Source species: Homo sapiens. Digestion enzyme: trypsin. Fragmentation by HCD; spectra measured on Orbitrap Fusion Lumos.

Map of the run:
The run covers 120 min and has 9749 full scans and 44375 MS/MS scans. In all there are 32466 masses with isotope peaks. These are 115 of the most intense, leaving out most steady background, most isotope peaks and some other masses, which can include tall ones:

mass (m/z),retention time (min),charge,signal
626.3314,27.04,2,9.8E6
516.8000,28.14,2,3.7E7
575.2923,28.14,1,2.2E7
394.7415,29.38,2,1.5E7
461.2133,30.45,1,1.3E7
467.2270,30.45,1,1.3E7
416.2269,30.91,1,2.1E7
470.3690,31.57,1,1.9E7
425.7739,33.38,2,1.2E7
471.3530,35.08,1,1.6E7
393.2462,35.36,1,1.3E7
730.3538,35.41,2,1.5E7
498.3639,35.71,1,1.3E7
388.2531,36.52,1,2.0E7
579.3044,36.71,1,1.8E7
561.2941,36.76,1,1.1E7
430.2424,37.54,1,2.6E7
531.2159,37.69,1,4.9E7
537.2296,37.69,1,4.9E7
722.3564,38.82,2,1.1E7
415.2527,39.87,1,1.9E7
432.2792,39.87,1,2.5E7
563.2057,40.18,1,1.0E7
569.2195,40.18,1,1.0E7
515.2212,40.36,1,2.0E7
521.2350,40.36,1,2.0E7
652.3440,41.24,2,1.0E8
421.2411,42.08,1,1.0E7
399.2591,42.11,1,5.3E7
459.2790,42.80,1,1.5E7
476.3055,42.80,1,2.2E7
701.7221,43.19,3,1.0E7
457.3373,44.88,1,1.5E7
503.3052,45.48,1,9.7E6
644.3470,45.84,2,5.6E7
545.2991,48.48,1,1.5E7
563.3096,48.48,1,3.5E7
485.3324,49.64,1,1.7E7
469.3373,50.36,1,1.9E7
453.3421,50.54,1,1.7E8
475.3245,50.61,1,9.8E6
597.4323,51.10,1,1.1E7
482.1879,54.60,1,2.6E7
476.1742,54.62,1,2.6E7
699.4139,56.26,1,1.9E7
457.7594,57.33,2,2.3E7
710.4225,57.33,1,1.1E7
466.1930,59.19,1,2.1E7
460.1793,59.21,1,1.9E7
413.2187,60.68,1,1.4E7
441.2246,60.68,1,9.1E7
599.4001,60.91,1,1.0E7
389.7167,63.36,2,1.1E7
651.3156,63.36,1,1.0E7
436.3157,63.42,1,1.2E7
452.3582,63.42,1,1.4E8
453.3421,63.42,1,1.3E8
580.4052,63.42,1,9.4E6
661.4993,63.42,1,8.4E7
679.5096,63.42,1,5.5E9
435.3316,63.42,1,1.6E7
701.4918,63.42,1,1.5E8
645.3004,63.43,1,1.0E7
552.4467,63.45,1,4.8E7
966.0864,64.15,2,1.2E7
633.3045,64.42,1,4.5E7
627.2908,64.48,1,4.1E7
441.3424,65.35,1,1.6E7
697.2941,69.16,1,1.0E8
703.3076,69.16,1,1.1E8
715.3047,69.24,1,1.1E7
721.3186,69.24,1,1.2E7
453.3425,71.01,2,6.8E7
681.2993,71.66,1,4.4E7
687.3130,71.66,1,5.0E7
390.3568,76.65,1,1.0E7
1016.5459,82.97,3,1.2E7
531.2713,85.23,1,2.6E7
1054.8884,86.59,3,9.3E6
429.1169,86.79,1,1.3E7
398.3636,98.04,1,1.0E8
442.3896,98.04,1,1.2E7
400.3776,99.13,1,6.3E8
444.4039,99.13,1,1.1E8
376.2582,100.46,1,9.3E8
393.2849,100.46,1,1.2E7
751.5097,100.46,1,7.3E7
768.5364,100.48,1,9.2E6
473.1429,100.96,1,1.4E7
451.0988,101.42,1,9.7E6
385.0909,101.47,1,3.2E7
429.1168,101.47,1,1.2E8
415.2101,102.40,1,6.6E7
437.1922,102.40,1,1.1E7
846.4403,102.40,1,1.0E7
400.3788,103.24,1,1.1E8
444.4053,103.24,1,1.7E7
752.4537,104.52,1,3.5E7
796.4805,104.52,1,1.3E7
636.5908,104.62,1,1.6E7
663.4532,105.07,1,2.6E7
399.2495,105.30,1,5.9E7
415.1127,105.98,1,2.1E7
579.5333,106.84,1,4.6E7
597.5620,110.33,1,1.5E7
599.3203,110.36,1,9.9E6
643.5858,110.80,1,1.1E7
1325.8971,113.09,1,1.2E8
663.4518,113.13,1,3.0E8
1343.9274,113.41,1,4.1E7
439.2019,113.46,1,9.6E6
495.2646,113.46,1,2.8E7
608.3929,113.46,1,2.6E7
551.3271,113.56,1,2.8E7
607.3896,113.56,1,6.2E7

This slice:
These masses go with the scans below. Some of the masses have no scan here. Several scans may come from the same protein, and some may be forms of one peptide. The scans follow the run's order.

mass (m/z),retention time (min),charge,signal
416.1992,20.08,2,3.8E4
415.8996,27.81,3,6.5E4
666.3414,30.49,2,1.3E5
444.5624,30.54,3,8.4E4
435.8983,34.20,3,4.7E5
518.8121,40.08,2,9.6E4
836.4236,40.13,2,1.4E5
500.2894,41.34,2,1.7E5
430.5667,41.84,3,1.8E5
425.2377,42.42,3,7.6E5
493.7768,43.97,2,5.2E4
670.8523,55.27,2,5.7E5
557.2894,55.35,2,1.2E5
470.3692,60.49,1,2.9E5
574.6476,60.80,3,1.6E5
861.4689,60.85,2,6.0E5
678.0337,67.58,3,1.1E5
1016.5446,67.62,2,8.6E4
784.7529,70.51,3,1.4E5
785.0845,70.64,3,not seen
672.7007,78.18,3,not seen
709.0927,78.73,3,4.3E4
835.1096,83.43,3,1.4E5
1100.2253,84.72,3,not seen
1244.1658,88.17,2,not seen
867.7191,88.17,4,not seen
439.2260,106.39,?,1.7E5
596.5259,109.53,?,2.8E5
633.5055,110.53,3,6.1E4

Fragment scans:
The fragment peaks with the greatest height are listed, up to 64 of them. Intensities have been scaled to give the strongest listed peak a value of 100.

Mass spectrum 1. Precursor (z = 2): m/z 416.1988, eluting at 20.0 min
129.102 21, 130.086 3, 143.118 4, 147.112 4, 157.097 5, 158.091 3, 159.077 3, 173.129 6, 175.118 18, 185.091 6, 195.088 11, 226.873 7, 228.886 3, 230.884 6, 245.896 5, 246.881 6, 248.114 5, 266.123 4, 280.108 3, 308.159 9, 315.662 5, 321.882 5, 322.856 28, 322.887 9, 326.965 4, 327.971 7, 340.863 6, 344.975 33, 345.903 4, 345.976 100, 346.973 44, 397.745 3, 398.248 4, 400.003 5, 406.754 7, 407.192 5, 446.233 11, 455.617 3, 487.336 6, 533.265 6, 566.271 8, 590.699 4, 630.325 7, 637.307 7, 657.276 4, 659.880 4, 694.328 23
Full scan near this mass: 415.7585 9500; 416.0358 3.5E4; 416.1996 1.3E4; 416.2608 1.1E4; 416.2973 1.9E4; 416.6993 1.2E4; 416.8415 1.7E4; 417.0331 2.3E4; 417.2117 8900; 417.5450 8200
Match: HGAPMYR
Match probability: 0.95
Interpreted peaks:
  175.12 y1
  566.27 y4
  637.31 y5
  694.33 y6
  195.09 b2
  266.12 b3
  657.28 b6
  158.09 y1-NH3
  248.11 b3-H2O
  407.19 precursor-H2O²⁺

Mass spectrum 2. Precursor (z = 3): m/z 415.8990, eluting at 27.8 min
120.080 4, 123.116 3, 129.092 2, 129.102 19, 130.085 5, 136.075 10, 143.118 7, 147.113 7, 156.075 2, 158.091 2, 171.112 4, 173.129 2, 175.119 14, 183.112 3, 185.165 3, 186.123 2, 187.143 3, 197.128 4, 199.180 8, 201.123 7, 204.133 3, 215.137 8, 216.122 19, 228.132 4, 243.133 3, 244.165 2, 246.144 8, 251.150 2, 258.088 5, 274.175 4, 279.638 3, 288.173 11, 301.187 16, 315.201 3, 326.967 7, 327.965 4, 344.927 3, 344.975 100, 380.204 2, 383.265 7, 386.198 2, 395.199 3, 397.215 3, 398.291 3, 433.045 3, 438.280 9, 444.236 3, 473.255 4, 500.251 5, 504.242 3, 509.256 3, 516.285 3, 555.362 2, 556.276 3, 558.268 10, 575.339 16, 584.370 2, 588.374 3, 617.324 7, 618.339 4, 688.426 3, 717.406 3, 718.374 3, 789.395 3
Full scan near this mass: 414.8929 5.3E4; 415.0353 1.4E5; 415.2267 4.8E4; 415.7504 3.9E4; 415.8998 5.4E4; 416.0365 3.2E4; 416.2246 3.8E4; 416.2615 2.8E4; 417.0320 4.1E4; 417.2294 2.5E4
Match: RPIAHLPC[+57.0215]PGK
Match probability: 0.99
Interpreted peaks:
  147.11 y1
  204.13 y2
  301.19 y3
  558.27 y5
  279.64 y5²⁺
  438.28 b4
  575.34 b5
  288.17 b5²⁺
  688.43 b6
  473.26 b8²⁺
  129.10 y1-H2O
  130.09 y1-NH3
  186.12 y2-H2O
  175.12 b3-H2O²⁺

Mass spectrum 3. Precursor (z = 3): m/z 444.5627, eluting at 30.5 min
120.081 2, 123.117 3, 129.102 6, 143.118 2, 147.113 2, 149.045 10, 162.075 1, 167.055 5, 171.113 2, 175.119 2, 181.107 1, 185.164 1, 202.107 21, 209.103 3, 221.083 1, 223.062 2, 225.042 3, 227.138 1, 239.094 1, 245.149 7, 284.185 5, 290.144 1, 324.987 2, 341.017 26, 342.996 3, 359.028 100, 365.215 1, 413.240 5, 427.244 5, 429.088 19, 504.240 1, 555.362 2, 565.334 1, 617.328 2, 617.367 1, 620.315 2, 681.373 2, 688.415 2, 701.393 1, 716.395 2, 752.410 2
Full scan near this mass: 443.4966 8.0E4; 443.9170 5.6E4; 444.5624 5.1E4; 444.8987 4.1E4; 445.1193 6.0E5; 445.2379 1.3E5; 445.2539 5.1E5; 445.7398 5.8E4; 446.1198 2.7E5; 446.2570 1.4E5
Match: HPLTGGGM[+15.9949]TVAFK
Match probability: 0.90
Interpreted peaks:
  147.11 y1
  365.22 y3
  565.33 y5
  620.32 b7
  129.10 y1-H2O
  120.08 imm. F

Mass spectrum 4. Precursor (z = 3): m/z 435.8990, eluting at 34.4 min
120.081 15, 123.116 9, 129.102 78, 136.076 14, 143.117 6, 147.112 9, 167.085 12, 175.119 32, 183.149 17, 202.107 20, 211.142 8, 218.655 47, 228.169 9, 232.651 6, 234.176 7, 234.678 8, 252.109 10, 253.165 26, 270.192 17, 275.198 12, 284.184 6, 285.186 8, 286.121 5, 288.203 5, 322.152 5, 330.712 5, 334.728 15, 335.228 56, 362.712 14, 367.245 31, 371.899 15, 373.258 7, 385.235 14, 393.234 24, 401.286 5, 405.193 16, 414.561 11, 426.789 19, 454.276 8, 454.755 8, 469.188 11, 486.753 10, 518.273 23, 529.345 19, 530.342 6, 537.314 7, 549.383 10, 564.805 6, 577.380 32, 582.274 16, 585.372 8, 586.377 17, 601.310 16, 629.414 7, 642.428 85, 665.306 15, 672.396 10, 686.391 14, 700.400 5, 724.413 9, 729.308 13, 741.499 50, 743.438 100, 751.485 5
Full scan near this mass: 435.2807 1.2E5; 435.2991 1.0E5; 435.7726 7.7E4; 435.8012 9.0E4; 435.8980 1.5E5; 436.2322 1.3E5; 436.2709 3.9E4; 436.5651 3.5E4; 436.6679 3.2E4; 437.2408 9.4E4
Match: LRPPIM[+15.9949]IM[+31.9898]MR
Match probability: 0.45
Other possibilities: LRPPIM[+15.9949]IMM[+31.9898]R (0.40)
Too few site-determining ions to place the modification firmly.
Interpreted peaks (top candidate):
  175.12 y1
  469.19 y3
  582.27 y4
  729.31 y5
  270.19 b2
  367.25 b3
  232.65 b4²⁺
  577.38 b5
  724.41 b6
  362.71 b6²⁺
  665.31 y5-CH4SO
  253.17 b2-NH3
  549.38 a5

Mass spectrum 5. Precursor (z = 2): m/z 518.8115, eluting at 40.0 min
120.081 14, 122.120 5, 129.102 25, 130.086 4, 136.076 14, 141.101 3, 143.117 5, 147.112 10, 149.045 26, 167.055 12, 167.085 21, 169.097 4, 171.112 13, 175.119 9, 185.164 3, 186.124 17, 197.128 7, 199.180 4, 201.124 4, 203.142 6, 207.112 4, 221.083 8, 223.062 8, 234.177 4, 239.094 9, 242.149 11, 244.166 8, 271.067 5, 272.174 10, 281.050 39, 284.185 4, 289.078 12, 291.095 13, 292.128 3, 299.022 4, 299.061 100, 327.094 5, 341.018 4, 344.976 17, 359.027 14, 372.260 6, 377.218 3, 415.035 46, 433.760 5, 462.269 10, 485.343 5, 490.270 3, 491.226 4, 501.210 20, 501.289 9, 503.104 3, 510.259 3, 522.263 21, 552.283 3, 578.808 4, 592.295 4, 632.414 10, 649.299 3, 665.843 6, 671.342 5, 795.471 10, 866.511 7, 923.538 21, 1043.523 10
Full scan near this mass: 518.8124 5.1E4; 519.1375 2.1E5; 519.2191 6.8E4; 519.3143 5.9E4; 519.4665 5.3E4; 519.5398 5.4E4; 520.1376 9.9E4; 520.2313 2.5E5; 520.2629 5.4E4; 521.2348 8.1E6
Match: IGAYFLKPK
Match probability: 0.99
Interpreted peaks:
  147.11 y1
  244.17 y2
  372.26 y3
  485.34 y4
  632.41 y5
  795.47 y6
  866.51 y7
  433.76 y7²⁺
  923.54 y8
  462.27 y8²⁺
  171.11 b2
  242.15 b3
  552.28 b5
  129.10 y1-H2O
  130.09 y1-NH3
  143.12 a2
  292.13 internal-GAY
  120.08 imm. F
  136.08 imm. Y

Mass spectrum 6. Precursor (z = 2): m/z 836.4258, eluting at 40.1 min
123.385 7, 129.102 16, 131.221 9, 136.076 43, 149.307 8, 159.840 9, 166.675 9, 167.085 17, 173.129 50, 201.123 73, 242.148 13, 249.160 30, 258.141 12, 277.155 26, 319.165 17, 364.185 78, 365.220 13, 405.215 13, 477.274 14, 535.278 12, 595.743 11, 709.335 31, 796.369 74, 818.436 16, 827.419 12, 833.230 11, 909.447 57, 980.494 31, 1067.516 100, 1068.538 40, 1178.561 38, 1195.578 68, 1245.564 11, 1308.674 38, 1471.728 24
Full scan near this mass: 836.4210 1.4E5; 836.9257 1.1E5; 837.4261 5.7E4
Match: TVYLQSALSSSTSAEK
Match probability: 0.99
Interpreted peaks:
  535.28 y5
  709.34 y7
  796.37 y8
  909.45 y9
  980.49 y10
  1067.52 y11
  1195.58 y12
  1308.67 y13
  1471.73 y14
  201.12 b2
  364.19 b3
  477.27 b4
  129.10 y1-H2O
  258.14 y2-H2O
  1178.56 y12-NH3
  173.13 a2
  827.42 precursor-H2O²⁺
  242.15 internal-LQ
  249.16 internal-YL-CO
  277.16 internal-YL
  405.22 internal-YLQ
  136.08 imm. Y

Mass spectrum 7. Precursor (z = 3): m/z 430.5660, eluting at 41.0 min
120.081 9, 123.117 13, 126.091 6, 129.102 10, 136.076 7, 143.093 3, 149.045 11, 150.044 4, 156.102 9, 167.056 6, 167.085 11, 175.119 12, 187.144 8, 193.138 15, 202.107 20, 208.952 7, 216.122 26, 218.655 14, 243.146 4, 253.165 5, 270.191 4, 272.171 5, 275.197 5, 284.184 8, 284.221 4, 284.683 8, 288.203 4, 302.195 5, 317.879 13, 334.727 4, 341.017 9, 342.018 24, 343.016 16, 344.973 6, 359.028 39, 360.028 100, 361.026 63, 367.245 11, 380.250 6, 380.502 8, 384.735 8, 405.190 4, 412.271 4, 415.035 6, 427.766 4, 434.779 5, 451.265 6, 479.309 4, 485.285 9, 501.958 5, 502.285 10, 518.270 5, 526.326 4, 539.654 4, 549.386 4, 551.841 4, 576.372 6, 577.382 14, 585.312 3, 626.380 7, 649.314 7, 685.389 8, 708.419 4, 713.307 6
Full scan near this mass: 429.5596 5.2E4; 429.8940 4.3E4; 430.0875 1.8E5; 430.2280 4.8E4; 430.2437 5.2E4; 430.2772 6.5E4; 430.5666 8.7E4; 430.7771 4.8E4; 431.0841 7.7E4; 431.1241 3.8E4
Match: LRPPIMIM[+15.9949]M[+15.9949]R
Match probability: 0.70
Other possibilities: LRPPIM[+15.9949]IM[+15.9949]MR (0.10); LRPPIM[+15.9949]IMM[+15.9949]R (0.10)
Too few site-determining ions to place the modification firmly.
Interpreted peaks (top candidate):
  175.12 y1
  713.31 y5
  270.19 b2
  367.25 b3
  577.38 b5
  708.42 b6
  518.27 y4-CH4SO
  649.31 y5-CH4SO
  405.19 y6-NH3²⁺
  253.17 b2-NH3
  549.39 a5

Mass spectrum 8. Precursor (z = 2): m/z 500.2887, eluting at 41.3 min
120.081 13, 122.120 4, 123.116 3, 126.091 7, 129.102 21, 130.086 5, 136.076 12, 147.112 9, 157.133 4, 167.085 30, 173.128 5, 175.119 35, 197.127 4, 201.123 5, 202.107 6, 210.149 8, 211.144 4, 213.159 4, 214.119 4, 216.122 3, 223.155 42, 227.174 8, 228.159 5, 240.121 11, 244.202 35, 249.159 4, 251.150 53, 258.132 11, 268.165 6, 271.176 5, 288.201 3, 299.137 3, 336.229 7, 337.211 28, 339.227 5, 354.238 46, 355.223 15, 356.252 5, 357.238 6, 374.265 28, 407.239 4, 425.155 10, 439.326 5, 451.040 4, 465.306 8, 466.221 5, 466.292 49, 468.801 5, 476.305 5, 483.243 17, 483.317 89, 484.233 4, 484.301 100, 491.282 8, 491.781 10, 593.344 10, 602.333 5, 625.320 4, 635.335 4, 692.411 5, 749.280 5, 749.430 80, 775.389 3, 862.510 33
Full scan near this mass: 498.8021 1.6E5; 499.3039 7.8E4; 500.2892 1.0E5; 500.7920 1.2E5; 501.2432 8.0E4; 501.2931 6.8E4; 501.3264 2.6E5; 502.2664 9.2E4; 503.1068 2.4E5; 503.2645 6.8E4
Match: HLGVFSALR
Match probability: 0.99
Interpreted peaks:
  175.12 y1
  288.20 y2
  593.34 y5
  692.41 y6
  749.43 y7
  862.51 y8
  251.15 b2
  407.24 b4
  271.18 y2-NH3
  223.16 a2
  491.28 precursor-H2O²⁺
  491.78 precursor-NH3²⁺
  120.08 imm. F

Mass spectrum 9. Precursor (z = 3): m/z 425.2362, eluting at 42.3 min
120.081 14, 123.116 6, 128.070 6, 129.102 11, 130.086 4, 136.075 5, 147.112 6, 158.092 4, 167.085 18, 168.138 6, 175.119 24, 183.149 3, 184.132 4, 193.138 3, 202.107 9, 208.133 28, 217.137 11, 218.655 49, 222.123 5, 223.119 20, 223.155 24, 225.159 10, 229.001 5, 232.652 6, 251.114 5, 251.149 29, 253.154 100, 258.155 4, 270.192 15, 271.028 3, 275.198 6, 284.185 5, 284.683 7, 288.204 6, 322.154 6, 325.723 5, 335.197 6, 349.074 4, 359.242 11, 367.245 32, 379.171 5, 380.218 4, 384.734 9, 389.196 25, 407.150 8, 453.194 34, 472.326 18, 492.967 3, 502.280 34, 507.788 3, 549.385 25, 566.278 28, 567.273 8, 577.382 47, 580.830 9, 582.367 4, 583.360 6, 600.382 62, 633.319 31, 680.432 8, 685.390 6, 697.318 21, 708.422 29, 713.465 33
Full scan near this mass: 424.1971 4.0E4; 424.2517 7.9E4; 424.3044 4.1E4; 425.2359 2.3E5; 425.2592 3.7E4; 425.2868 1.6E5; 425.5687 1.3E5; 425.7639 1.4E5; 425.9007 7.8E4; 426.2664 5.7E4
Match: LRPPIMIMM[+15.9949]R
Match probability: 0.90
Other possibilities: LRPPIMIM[+15.9949]MR (0.05)
Too few site-determining ions to place the modification firmly.
Interpreted peaks (top candidate):
  175.12 y1
  322.15 y2
  453.19 y3
  566.28 y4
  697.32 y5
  270.19 b2
  367.25 b3
  232.65 b4²⁺
  577.38 b5
  708.42 b6
  158.09 y1-NH3
  258.16 y2-CH4SO
  389.20 y3-CH4SO
  502.28 y4-CH4SO
  633.32 y5-CH4SO
  549.39 a5

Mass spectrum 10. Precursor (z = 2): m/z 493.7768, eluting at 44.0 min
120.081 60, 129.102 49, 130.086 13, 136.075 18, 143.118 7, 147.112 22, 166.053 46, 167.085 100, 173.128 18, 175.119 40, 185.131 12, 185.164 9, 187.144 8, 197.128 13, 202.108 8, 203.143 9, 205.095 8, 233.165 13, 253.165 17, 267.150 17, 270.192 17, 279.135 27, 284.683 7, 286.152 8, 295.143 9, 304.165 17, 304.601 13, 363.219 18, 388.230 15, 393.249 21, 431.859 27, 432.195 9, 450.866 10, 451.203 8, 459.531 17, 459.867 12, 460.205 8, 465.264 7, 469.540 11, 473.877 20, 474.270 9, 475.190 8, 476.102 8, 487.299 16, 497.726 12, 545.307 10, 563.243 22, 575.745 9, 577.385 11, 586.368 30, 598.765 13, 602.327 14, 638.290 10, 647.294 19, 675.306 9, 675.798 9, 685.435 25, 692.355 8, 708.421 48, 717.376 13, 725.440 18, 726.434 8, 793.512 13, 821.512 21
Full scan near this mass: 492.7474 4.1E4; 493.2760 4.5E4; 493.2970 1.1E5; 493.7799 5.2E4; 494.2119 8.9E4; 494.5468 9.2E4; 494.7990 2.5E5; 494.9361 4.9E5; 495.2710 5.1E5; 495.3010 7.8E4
Compared with scan 9, this peptide measures about 287.15 Da lighter. Shared peaks include scan 9's b2, b5 and b6. Shifted by that mass: that scan's y3 to 166.05 (y1 here), y4 to 279.14 (y2 here).
Match: LRPPIMIM[+15.9949]
Match probability: 0.95
Interpreted peaks:
  166.05 y1
  279.14 y2
  717.38 y6
  270.19 b2
  577.39 b5
  708.42 b6
  821.51 b7
  253.17 b2-NH3
  793.51 a7

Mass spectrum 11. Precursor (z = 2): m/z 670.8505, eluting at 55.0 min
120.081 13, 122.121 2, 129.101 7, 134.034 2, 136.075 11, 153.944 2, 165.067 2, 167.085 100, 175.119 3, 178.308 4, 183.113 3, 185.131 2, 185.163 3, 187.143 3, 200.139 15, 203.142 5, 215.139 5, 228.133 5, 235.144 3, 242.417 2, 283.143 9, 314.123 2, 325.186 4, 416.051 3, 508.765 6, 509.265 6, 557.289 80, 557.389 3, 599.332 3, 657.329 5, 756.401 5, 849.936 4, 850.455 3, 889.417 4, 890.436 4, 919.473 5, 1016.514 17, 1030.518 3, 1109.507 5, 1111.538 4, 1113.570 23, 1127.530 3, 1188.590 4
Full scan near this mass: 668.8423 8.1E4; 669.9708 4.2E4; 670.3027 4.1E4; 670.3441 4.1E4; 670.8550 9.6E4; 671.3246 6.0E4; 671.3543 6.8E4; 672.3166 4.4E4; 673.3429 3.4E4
Match: NLPPYVAYFTR
Match probability: 0.99
Interpreted peaks:
  175.12 y1
  657.33 y5
  756.40 y6
  919.47 y7
  1016.51 y8
  508.77 y8²⁺
  1113.57 y9
  557.29 y9²⁺
  228.13 b2
  325.19 b3
  200.14 a2
  120.08 imm. F
  136.08 imm. Y
  509.27 y8²⁺ iso1

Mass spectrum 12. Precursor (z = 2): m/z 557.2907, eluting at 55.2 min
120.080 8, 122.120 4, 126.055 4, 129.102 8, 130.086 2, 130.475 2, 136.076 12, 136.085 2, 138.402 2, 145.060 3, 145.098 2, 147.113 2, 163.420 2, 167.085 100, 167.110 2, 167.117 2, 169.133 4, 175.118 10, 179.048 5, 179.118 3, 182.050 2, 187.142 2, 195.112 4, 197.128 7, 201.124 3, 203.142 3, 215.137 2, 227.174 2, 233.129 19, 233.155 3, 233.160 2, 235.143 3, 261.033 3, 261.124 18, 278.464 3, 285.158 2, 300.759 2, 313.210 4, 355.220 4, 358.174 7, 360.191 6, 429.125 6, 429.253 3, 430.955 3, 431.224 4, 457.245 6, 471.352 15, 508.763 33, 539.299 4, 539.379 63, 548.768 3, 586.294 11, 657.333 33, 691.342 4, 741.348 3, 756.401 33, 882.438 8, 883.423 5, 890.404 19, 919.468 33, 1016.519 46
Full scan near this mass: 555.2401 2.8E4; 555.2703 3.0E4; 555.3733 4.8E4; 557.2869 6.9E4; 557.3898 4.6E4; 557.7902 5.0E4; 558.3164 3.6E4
Relative to scan 11, this peptide measures about 227.12 Da lighter. The peaks in common include that scan's y1, y5, y6, y7, y8 and y8²⁺.
Match: PPYVAYFTR
Match probability: 0.99
Interpreted peaks:
  175.12 y1
  586.29 y4
  657.33 y5
  756.40 y6
  919.47 y7
  1016.52 y8
  508.76 y8²⁺
  195.11 b2
  358.17 b3
  457.25 b4
  691.34 b6
  167.12 a2
  548.77 precursor-NH3²⁺
  360.19 internal-PYV
  431.22 internal-PYVA
  120.08 imm. F
  136.08 imm. Y

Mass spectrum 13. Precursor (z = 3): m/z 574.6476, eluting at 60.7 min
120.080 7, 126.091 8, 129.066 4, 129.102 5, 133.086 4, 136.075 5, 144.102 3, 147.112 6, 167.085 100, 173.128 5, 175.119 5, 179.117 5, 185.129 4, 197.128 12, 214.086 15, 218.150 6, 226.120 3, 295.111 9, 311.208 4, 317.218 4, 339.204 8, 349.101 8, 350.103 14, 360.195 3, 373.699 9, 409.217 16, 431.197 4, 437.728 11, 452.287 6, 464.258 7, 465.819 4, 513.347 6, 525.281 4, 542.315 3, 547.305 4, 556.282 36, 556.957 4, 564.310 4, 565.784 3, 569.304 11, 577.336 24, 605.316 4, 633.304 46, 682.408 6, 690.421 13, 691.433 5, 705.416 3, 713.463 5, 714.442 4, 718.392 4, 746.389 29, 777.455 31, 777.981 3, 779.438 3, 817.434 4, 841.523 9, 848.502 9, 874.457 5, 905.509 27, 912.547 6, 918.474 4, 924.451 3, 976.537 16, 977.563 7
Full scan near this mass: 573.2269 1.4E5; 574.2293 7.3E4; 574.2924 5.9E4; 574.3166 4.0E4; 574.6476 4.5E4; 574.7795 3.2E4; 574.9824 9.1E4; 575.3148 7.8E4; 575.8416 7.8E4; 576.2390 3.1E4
Match: FM[+15.9949]PAGLIAGASLLM[+15.9949]VAK
Match probability: 0.99
Interpreted peaks:
  147.11 y1
  218.15 y2
  317.22 y3
  464.26 y4
  577.34 y5
  690.42 y6
  777.46 y7
  848.50 y8
  905.51 y9
  976.54 y10
  295.11 b2
  633.30 b6
  746.39 b7
  817.43 b8
  874.46 b9
  129.10 y1-H2O
  912.55 y10-CH4SO
  705.42 y15-H2O²⁺
  569.30 b6-CH4SO
  718.39 a7
  226.12 internal-PAG
  339.20 internal-PAGL
  360.20 internal-LM[+15.9949]V
  452.29 internal-PAGLI
  120.08 imm. F

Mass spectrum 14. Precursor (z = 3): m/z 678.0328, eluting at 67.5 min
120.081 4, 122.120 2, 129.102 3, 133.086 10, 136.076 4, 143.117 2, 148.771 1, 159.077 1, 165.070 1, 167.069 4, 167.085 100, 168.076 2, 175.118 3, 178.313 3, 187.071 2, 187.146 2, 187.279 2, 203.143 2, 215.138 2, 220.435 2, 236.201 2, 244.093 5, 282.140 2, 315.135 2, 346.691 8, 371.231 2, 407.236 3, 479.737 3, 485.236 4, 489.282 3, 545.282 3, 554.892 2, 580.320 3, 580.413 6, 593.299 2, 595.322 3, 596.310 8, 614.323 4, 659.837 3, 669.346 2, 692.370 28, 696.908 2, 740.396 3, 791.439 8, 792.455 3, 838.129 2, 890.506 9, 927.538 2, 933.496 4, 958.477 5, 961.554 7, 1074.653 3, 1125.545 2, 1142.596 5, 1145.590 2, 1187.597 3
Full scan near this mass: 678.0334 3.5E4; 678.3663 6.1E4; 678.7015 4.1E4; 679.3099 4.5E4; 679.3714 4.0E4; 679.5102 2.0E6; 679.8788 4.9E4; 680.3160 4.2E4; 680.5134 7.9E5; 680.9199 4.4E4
Match: DAGAGLLAAAM[+15.9949]IAVVPGYISR
Match probability: 0.99
Interpreted peaks:
  175.12 y1
  595.32 y5
  692.37 y6
  346.69 y6²⁺
  791.44 y7
  890.51 y8
  961.55 y9
  187.07 b2
  244.09 b3
  315.14 b4
  485.24 b6
  669.35 b8
  740.40 b9
  958.48 b11
  1142.60 b13
  580.32 b7-H2O
  159.08 a2
  136.08 imm. Y

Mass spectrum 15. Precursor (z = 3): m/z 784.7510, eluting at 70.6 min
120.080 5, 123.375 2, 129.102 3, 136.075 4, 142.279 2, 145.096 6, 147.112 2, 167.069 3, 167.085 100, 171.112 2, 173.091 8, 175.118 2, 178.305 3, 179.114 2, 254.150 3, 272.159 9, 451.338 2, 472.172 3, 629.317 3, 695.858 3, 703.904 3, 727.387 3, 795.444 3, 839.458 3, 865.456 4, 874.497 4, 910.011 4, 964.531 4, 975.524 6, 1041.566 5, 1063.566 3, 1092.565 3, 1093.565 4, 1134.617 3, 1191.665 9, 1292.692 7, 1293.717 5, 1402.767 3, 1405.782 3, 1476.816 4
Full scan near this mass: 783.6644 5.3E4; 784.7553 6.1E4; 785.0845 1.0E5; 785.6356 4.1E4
Match: TAVMMAASLALTGAVVAHAYYLK
Match probability: 0.99
Interpreted peaks:
  147.11 y1
  865.46 y7
  964.53 y8
  1134.62 y10
  1191.67 y11
  1292.69 y12
  1405.78 y13
  1476.82 y14
  795.44 y15²⁺
  874.50 y17²⁺
  910.01 y18²⁺
  975.52 y19²⁺
  727.39 y21³⁺
  173.09 b2
  272.16 b3
  129.10 y1-H2O
  254.15 b3-H2O
  839.46 b18-H2O²⁺
  145.10 a2
  136.08 imm. Y

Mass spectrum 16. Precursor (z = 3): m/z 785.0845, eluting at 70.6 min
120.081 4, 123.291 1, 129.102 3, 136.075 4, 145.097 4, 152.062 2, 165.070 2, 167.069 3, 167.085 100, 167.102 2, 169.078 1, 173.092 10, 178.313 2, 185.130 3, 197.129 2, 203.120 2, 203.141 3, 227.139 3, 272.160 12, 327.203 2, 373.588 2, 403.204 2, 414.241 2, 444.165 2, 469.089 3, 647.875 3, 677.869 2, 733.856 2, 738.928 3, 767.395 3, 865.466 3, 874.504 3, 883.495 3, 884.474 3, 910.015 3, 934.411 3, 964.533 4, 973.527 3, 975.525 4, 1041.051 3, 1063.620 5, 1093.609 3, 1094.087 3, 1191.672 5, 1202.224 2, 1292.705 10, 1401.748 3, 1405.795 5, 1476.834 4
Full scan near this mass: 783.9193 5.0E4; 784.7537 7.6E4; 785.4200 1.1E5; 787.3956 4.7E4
Match: TAVMMAASLALTGAVVAHAYYLK via the M+1 peak
Match probability: 0.99
Interpreted peaks:
  865.47 y7
  964.53 y8
  1063.62 y9
  1191.67 y11
  1292.71 y12
  1405.80 y13
  1476.83 y14
  738.93 y14²⁺
  874.50 y17²⁺
  910.02 y18²⁺
  975.53 y19²⁺
  1041.05 y20²⁺
  173.09 b2
  272.16 b3
  403.20 b4
  129.10 y1-H2O
  145.10 a2
  327.20 internal-GAVV
  136.08 imm. Y

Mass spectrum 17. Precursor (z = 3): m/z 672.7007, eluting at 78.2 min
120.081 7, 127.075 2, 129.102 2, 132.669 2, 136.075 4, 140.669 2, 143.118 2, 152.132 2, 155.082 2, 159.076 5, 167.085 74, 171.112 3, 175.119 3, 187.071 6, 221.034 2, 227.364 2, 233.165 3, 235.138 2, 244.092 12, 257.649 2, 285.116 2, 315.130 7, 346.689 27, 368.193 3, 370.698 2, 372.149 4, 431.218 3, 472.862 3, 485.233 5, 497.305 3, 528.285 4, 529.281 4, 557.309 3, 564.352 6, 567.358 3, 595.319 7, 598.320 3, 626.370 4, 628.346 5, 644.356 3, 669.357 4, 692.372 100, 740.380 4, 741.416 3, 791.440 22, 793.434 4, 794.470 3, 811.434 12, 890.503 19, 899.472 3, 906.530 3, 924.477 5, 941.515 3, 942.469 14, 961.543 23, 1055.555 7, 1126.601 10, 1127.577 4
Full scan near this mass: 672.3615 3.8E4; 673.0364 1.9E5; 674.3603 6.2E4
Compared with scan 14, the neutral mass is about 16.00 Da lighter. Recurring here: that scan's b8, y1, y5, y6, y6²⁺, y7, y8 and y9. Moved by the same mass: that scan's b11 to 942.47, b13 to 1126.60.
Match: DAGAGLLAAAMIAVVPGYISR
Match probability: 0.99
Interpreted peaks:
  175.12 y1
  595.32 y5
  692.37 y6
  346.69 y6²⁺
  791.44 y7
  890.50 y8
  961.54 y9
  187.07 b2
  244.09 b3
  315.13 b4
  372.15 b5
  485.23 b6
  598.32 b7
  669.36 b8
  811.43 b10
  942.47 b11
  1055.56 b12
  1126.60 b13
  159.08 a2
  143.12 internal-GL-CO
  155.08 internal-PG
  171.11 internal-GL
  136.08 imm. Y

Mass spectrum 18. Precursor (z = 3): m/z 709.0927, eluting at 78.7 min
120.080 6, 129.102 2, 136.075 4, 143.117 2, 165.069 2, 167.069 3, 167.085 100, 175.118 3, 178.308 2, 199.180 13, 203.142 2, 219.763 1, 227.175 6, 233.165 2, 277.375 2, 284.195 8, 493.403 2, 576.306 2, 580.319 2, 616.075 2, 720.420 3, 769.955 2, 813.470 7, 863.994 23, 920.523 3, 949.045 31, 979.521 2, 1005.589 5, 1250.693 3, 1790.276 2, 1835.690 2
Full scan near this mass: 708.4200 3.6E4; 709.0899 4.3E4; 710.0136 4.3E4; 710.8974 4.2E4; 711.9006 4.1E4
Match: ILGITSVTAITVLYFLSRR via the M+2 peak
Match probability: 0.90
Interpreted peaks:
  175.12 y1
  720.42 y12²⁺
  769.96 y13²⁺
  813.47 y14²⁺
  863.99 y15²⁺
  949.05 y17²⁺
  1005.59 y18²⁺
  227.18 b2
  284.20 b3
  199.18 a2
  120.08 imm. F
  136.08 imm. Y

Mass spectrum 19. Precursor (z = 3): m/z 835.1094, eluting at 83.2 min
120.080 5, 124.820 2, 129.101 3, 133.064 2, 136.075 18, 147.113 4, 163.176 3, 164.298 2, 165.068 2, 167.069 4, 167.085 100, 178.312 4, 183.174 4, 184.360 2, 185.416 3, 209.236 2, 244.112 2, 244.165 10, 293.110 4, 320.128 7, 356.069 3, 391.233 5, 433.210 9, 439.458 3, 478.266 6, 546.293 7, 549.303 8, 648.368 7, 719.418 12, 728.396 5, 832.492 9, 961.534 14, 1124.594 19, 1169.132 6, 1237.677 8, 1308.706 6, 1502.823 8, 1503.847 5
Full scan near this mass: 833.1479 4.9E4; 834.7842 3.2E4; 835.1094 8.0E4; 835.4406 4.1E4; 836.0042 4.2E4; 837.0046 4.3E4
Match: ATM[+15.9949]ILTVGGTAYAIYELAVASFPK
Match probability: 0.99
Interpreted peaks:
  147.11 y1
  244.17 y2
  391.23 y3
  478.27 y4
  549.30 y5
  648.37 y6
  832.49 y8
  961.53 y9
  1124.59 y10
  1237.68 y11
  1308.71 y12
  320.13 b3
  433.21 b4
  546.29 b5
  129.10 y1-H2O
  728.40 b7-H2O
  293.11 internal-YE
  120.08 imm. F
  136.08 imm. Y

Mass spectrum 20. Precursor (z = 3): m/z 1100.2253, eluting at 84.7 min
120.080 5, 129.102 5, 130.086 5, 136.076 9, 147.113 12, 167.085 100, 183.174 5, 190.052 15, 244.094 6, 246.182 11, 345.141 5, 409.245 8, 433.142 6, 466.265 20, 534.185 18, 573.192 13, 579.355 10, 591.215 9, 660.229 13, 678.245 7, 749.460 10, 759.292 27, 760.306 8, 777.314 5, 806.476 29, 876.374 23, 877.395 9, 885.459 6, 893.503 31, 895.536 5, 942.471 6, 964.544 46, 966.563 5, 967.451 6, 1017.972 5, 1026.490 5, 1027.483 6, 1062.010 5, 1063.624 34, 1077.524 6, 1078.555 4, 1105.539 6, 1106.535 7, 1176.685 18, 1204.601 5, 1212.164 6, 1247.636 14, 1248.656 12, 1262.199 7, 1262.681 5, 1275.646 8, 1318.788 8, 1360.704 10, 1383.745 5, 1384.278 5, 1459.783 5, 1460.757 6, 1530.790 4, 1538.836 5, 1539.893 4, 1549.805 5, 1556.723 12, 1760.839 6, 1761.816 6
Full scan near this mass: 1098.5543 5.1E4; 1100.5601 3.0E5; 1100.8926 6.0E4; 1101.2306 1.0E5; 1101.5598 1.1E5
Match: [+42.0106]-M[+15.9949]QDTGSVVPLHWFGFGYAALVASGGIIGYVK
Match probability: 0.99
Interpreted peaks:
  147.11 y1
  246.18 y2
  409.25 y3
  466.27 y4
  579.36 y5
  749.46 y7
  806.48 y8
  893.50 y9
  964.54 y10
  1063.62 y11
  1176.69 y12
  1318.79 y14
  1538.84 y16
  1212.16 y23²⁺
  190.05 b1
  433.14 b3
  534.19 b4
  591.22 b5
  678.25 b6
  777.31 b7
  876.37 b8
  1556.72 b13
  1760.84 b15
  1026.49 b18²⁺
  129.10 y1-H2O
  130.09 y1-NH3
  573.19 b5-H2O
  660.23 b6-H2O
  759.29 b7-H2O
  1017.97 b18-NH3²⁺
  244.09 internal-QD
  345.14 internal-QDT
  120.08 imm. F
  136.08 imm. Y

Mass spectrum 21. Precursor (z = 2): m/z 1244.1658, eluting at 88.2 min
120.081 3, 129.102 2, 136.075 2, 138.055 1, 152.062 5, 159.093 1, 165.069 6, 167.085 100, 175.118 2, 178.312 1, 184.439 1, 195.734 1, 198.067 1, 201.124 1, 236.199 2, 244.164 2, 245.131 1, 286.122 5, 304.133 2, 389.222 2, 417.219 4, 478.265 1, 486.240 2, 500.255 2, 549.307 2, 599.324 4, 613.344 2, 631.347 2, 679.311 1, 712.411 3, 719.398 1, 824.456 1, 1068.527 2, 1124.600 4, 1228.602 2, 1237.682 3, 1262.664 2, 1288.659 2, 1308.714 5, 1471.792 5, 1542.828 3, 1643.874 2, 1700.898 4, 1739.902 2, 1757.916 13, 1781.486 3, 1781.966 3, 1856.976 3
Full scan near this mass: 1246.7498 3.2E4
Against scan 19, this peptide measures about 15.99 Da lighter. Recurring here: that scan's y2, y4, y5, y10, y11 and y12. Shifted by that mass: that scan's b3 to 304.13, b4 to 417.22.
Match: ATMILTVGGTAYAIYELAVASFPK
Match probability: 0.99
Interpreted peaks:
  244.16 y2
  478.27 y4
  549.31 y5
  719.40 y7
  1124.60 y10
  1237.68 y11
  1308.71 y12
  1471.79 y13
  1542.83 y14
  1643.87 y15
  1700.90 y16
  1757.92 y17
  1856.98 y18
  304.13 b3
  417.22 b4
  631.35 b6
  129.10 y1-H2O
  1739.90 y17-H2O
  286.12 b3-H2O
  613.34 b6-H2O
  712.41 b7-H2O
  389.22 a4
  120.08 imm. F
  136.08 imm. Y

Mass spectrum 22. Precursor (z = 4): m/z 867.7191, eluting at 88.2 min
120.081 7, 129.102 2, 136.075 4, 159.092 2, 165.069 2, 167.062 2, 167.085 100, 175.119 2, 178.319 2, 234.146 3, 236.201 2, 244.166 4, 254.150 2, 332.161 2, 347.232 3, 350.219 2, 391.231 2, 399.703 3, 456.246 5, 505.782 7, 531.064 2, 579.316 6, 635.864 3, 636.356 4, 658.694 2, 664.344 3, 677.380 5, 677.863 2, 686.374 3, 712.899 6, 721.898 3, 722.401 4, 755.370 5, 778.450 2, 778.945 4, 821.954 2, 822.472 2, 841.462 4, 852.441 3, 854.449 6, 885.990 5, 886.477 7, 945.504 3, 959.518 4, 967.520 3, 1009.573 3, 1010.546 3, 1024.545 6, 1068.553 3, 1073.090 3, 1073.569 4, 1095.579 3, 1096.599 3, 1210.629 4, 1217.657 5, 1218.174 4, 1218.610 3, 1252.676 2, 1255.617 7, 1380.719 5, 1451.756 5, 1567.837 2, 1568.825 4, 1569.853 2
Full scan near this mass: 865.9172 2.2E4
Match: RFAHGTAGLVFLTALSGAFVAGLDAGLVYNSFPK
Match probability: 0.99
Interpreted peaks:
  244.17 y2
  391.23 y3
  755.37 y6
  854.45 y7
  967.52 y8
  1024.55 y9
  1095.58 y10
  1210.63 y11
  1380.72 y13
  1451.76 y14
  399.70 b8²⁺
  456.25 b9²⁺
  1010.55 b10
  505.78 b10²⁺
  579.32 b11²⁺
  635.86 b12²⁺
  686.37 b13²⁺
  721.90 b14²⁺
  778.45 b15²⁺
  821.95 b16²⁺
  885.99 b18²⁺
  959.52 b19²⁺
  1073.09 b22²⁺
  129.10 y1-H2O
  1252.68 b12-H2O
  677.38 b13-H2O²⁺
  677.86 b13-NH3²⁺
  712.90 b14-H2O²⁺
  841.46 b17-H2O²⁺
  332.16 internal-SFP
  120.08 imm. F
  136.08 imm. Y
  722.40 b14²⁺ iso1
  778.95 b15²⁺ iso1

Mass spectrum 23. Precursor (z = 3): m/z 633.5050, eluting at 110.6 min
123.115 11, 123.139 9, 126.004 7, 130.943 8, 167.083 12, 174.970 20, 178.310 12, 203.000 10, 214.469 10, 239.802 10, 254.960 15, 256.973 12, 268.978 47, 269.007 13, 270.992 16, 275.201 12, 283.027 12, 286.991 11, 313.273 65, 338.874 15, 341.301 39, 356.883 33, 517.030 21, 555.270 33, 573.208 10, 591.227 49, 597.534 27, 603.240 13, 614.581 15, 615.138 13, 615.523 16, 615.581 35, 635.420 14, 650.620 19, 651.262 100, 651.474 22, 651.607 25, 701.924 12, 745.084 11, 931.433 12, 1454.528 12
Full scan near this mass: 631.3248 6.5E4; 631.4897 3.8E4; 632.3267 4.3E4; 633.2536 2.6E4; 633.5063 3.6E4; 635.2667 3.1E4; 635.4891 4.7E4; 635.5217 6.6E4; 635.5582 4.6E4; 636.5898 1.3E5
Match: unidentified

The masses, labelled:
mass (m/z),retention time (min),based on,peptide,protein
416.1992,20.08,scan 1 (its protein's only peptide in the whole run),HGAPMYR,SLC35B2 (rests on one peptide)
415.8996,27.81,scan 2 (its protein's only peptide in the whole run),RPIAHLPC[+57.0215]PGK,CHAF1B (rests on one peptide)
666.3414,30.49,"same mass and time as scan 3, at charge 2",HPLTGGGM[+15.9949]TVAFK,SQLE
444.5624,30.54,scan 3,HPLTGGGM[+15.9949]TVAFK,SQLE
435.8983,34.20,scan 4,LRPPIM[+15.9949]IM[+31.9898]MR (site uncertain),CYP51A1
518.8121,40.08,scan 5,IGAYFLKPK,WDR36
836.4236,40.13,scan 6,TVYLQSALSSSTSAEK,EI24
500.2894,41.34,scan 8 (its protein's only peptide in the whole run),HLGVFSALR,SLC25A16 (rests on one peptide)
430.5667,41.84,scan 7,LRPPIMIM[+15.9949]M[+15.9949]R (site uncertain),CYP51A1
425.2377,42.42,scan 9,LRPPIMIMM[+15.9949]R (site uncertain),CYP51A1
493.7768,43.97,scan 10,LRPPIMIM[+15.9949],CYP51A1
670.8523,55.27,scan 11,NLPPYVAYFTR,DPY19L3
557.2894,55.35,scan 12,PPYVAYFTR,DPY19L3
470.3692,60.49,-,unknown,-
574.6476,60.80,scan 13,FM[+15.9949]PAGLIAGASLLM[+15.9949]VAK,TMEM14C
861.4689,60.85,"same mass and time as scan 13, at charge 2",FM[+15.9949]PAGLIAGASLLM[+15.9949]VAK,TMEM14C
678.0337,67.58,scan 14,DAGAGLLAAAM[+15.9949]IAVVPGYISR,STT3A
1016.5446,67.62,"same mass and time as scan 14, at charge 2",DAGAGLLAAAM[+15.9949]IAVVPGYISR,STT3A
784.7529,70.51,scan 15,TAVMMAASLALTGAVVAHAYYLK,SYVN1
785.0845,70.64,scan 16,TAVMMAASLALTGAVVAHAYYLK via the M+1 peak,SYVN1
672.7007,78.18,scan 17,DAGAGLLAAAMIAVVPGYISR,STT3A
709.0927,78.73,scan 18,ILGITSVTAITVLYFLSRR via the M+2 peak,COX15
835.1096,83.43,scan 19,ATM[+15.9949]ILTVGGTAYAIYELAVASFPK,COX7A2
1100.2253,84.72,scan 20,[+42.0106]-M[+15.9949]QDTGSVVPLHWFGFGYAALVASGGIIGYVK,TMEM14C
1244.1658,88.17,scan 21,ATMILTVGGTAYAIYELAVASFPK,COX7A2
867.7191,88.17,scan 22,RFAHGTAGLVFLTALSGAFVAGLDAGLVYNSFPK,COX15
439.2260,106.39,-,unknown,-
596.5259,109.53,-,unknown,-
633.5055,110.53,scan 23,unknown,-

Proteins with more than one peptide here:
- Scans 4, 7, 9 and 10: 2 peptides of Lanosterol 14-alpha demethylase (CYP51A1, Q16850). These scans cover residues 379-388 of its 509 residues.
- Scans 11 and 12: 2 peptides of Protein C-mannosyl-transferase DPY19L3 (DPY19L3, Q6ZPD9). These scans cover residues 690-700 of its 716 residues.
- Scans 13 and 20: 2 peptides of Transmembrane protein 14C (TMEM14C, Q9P0S9). These scans cover residues 1-31 and 86-102 of its 112 residues.
- Scans 18 and 22: 2 peptides of Heme A synthase COX15 (COX15, Q7KZN9). These scans cover residues 262-295 and 328-346 of its 410 residues.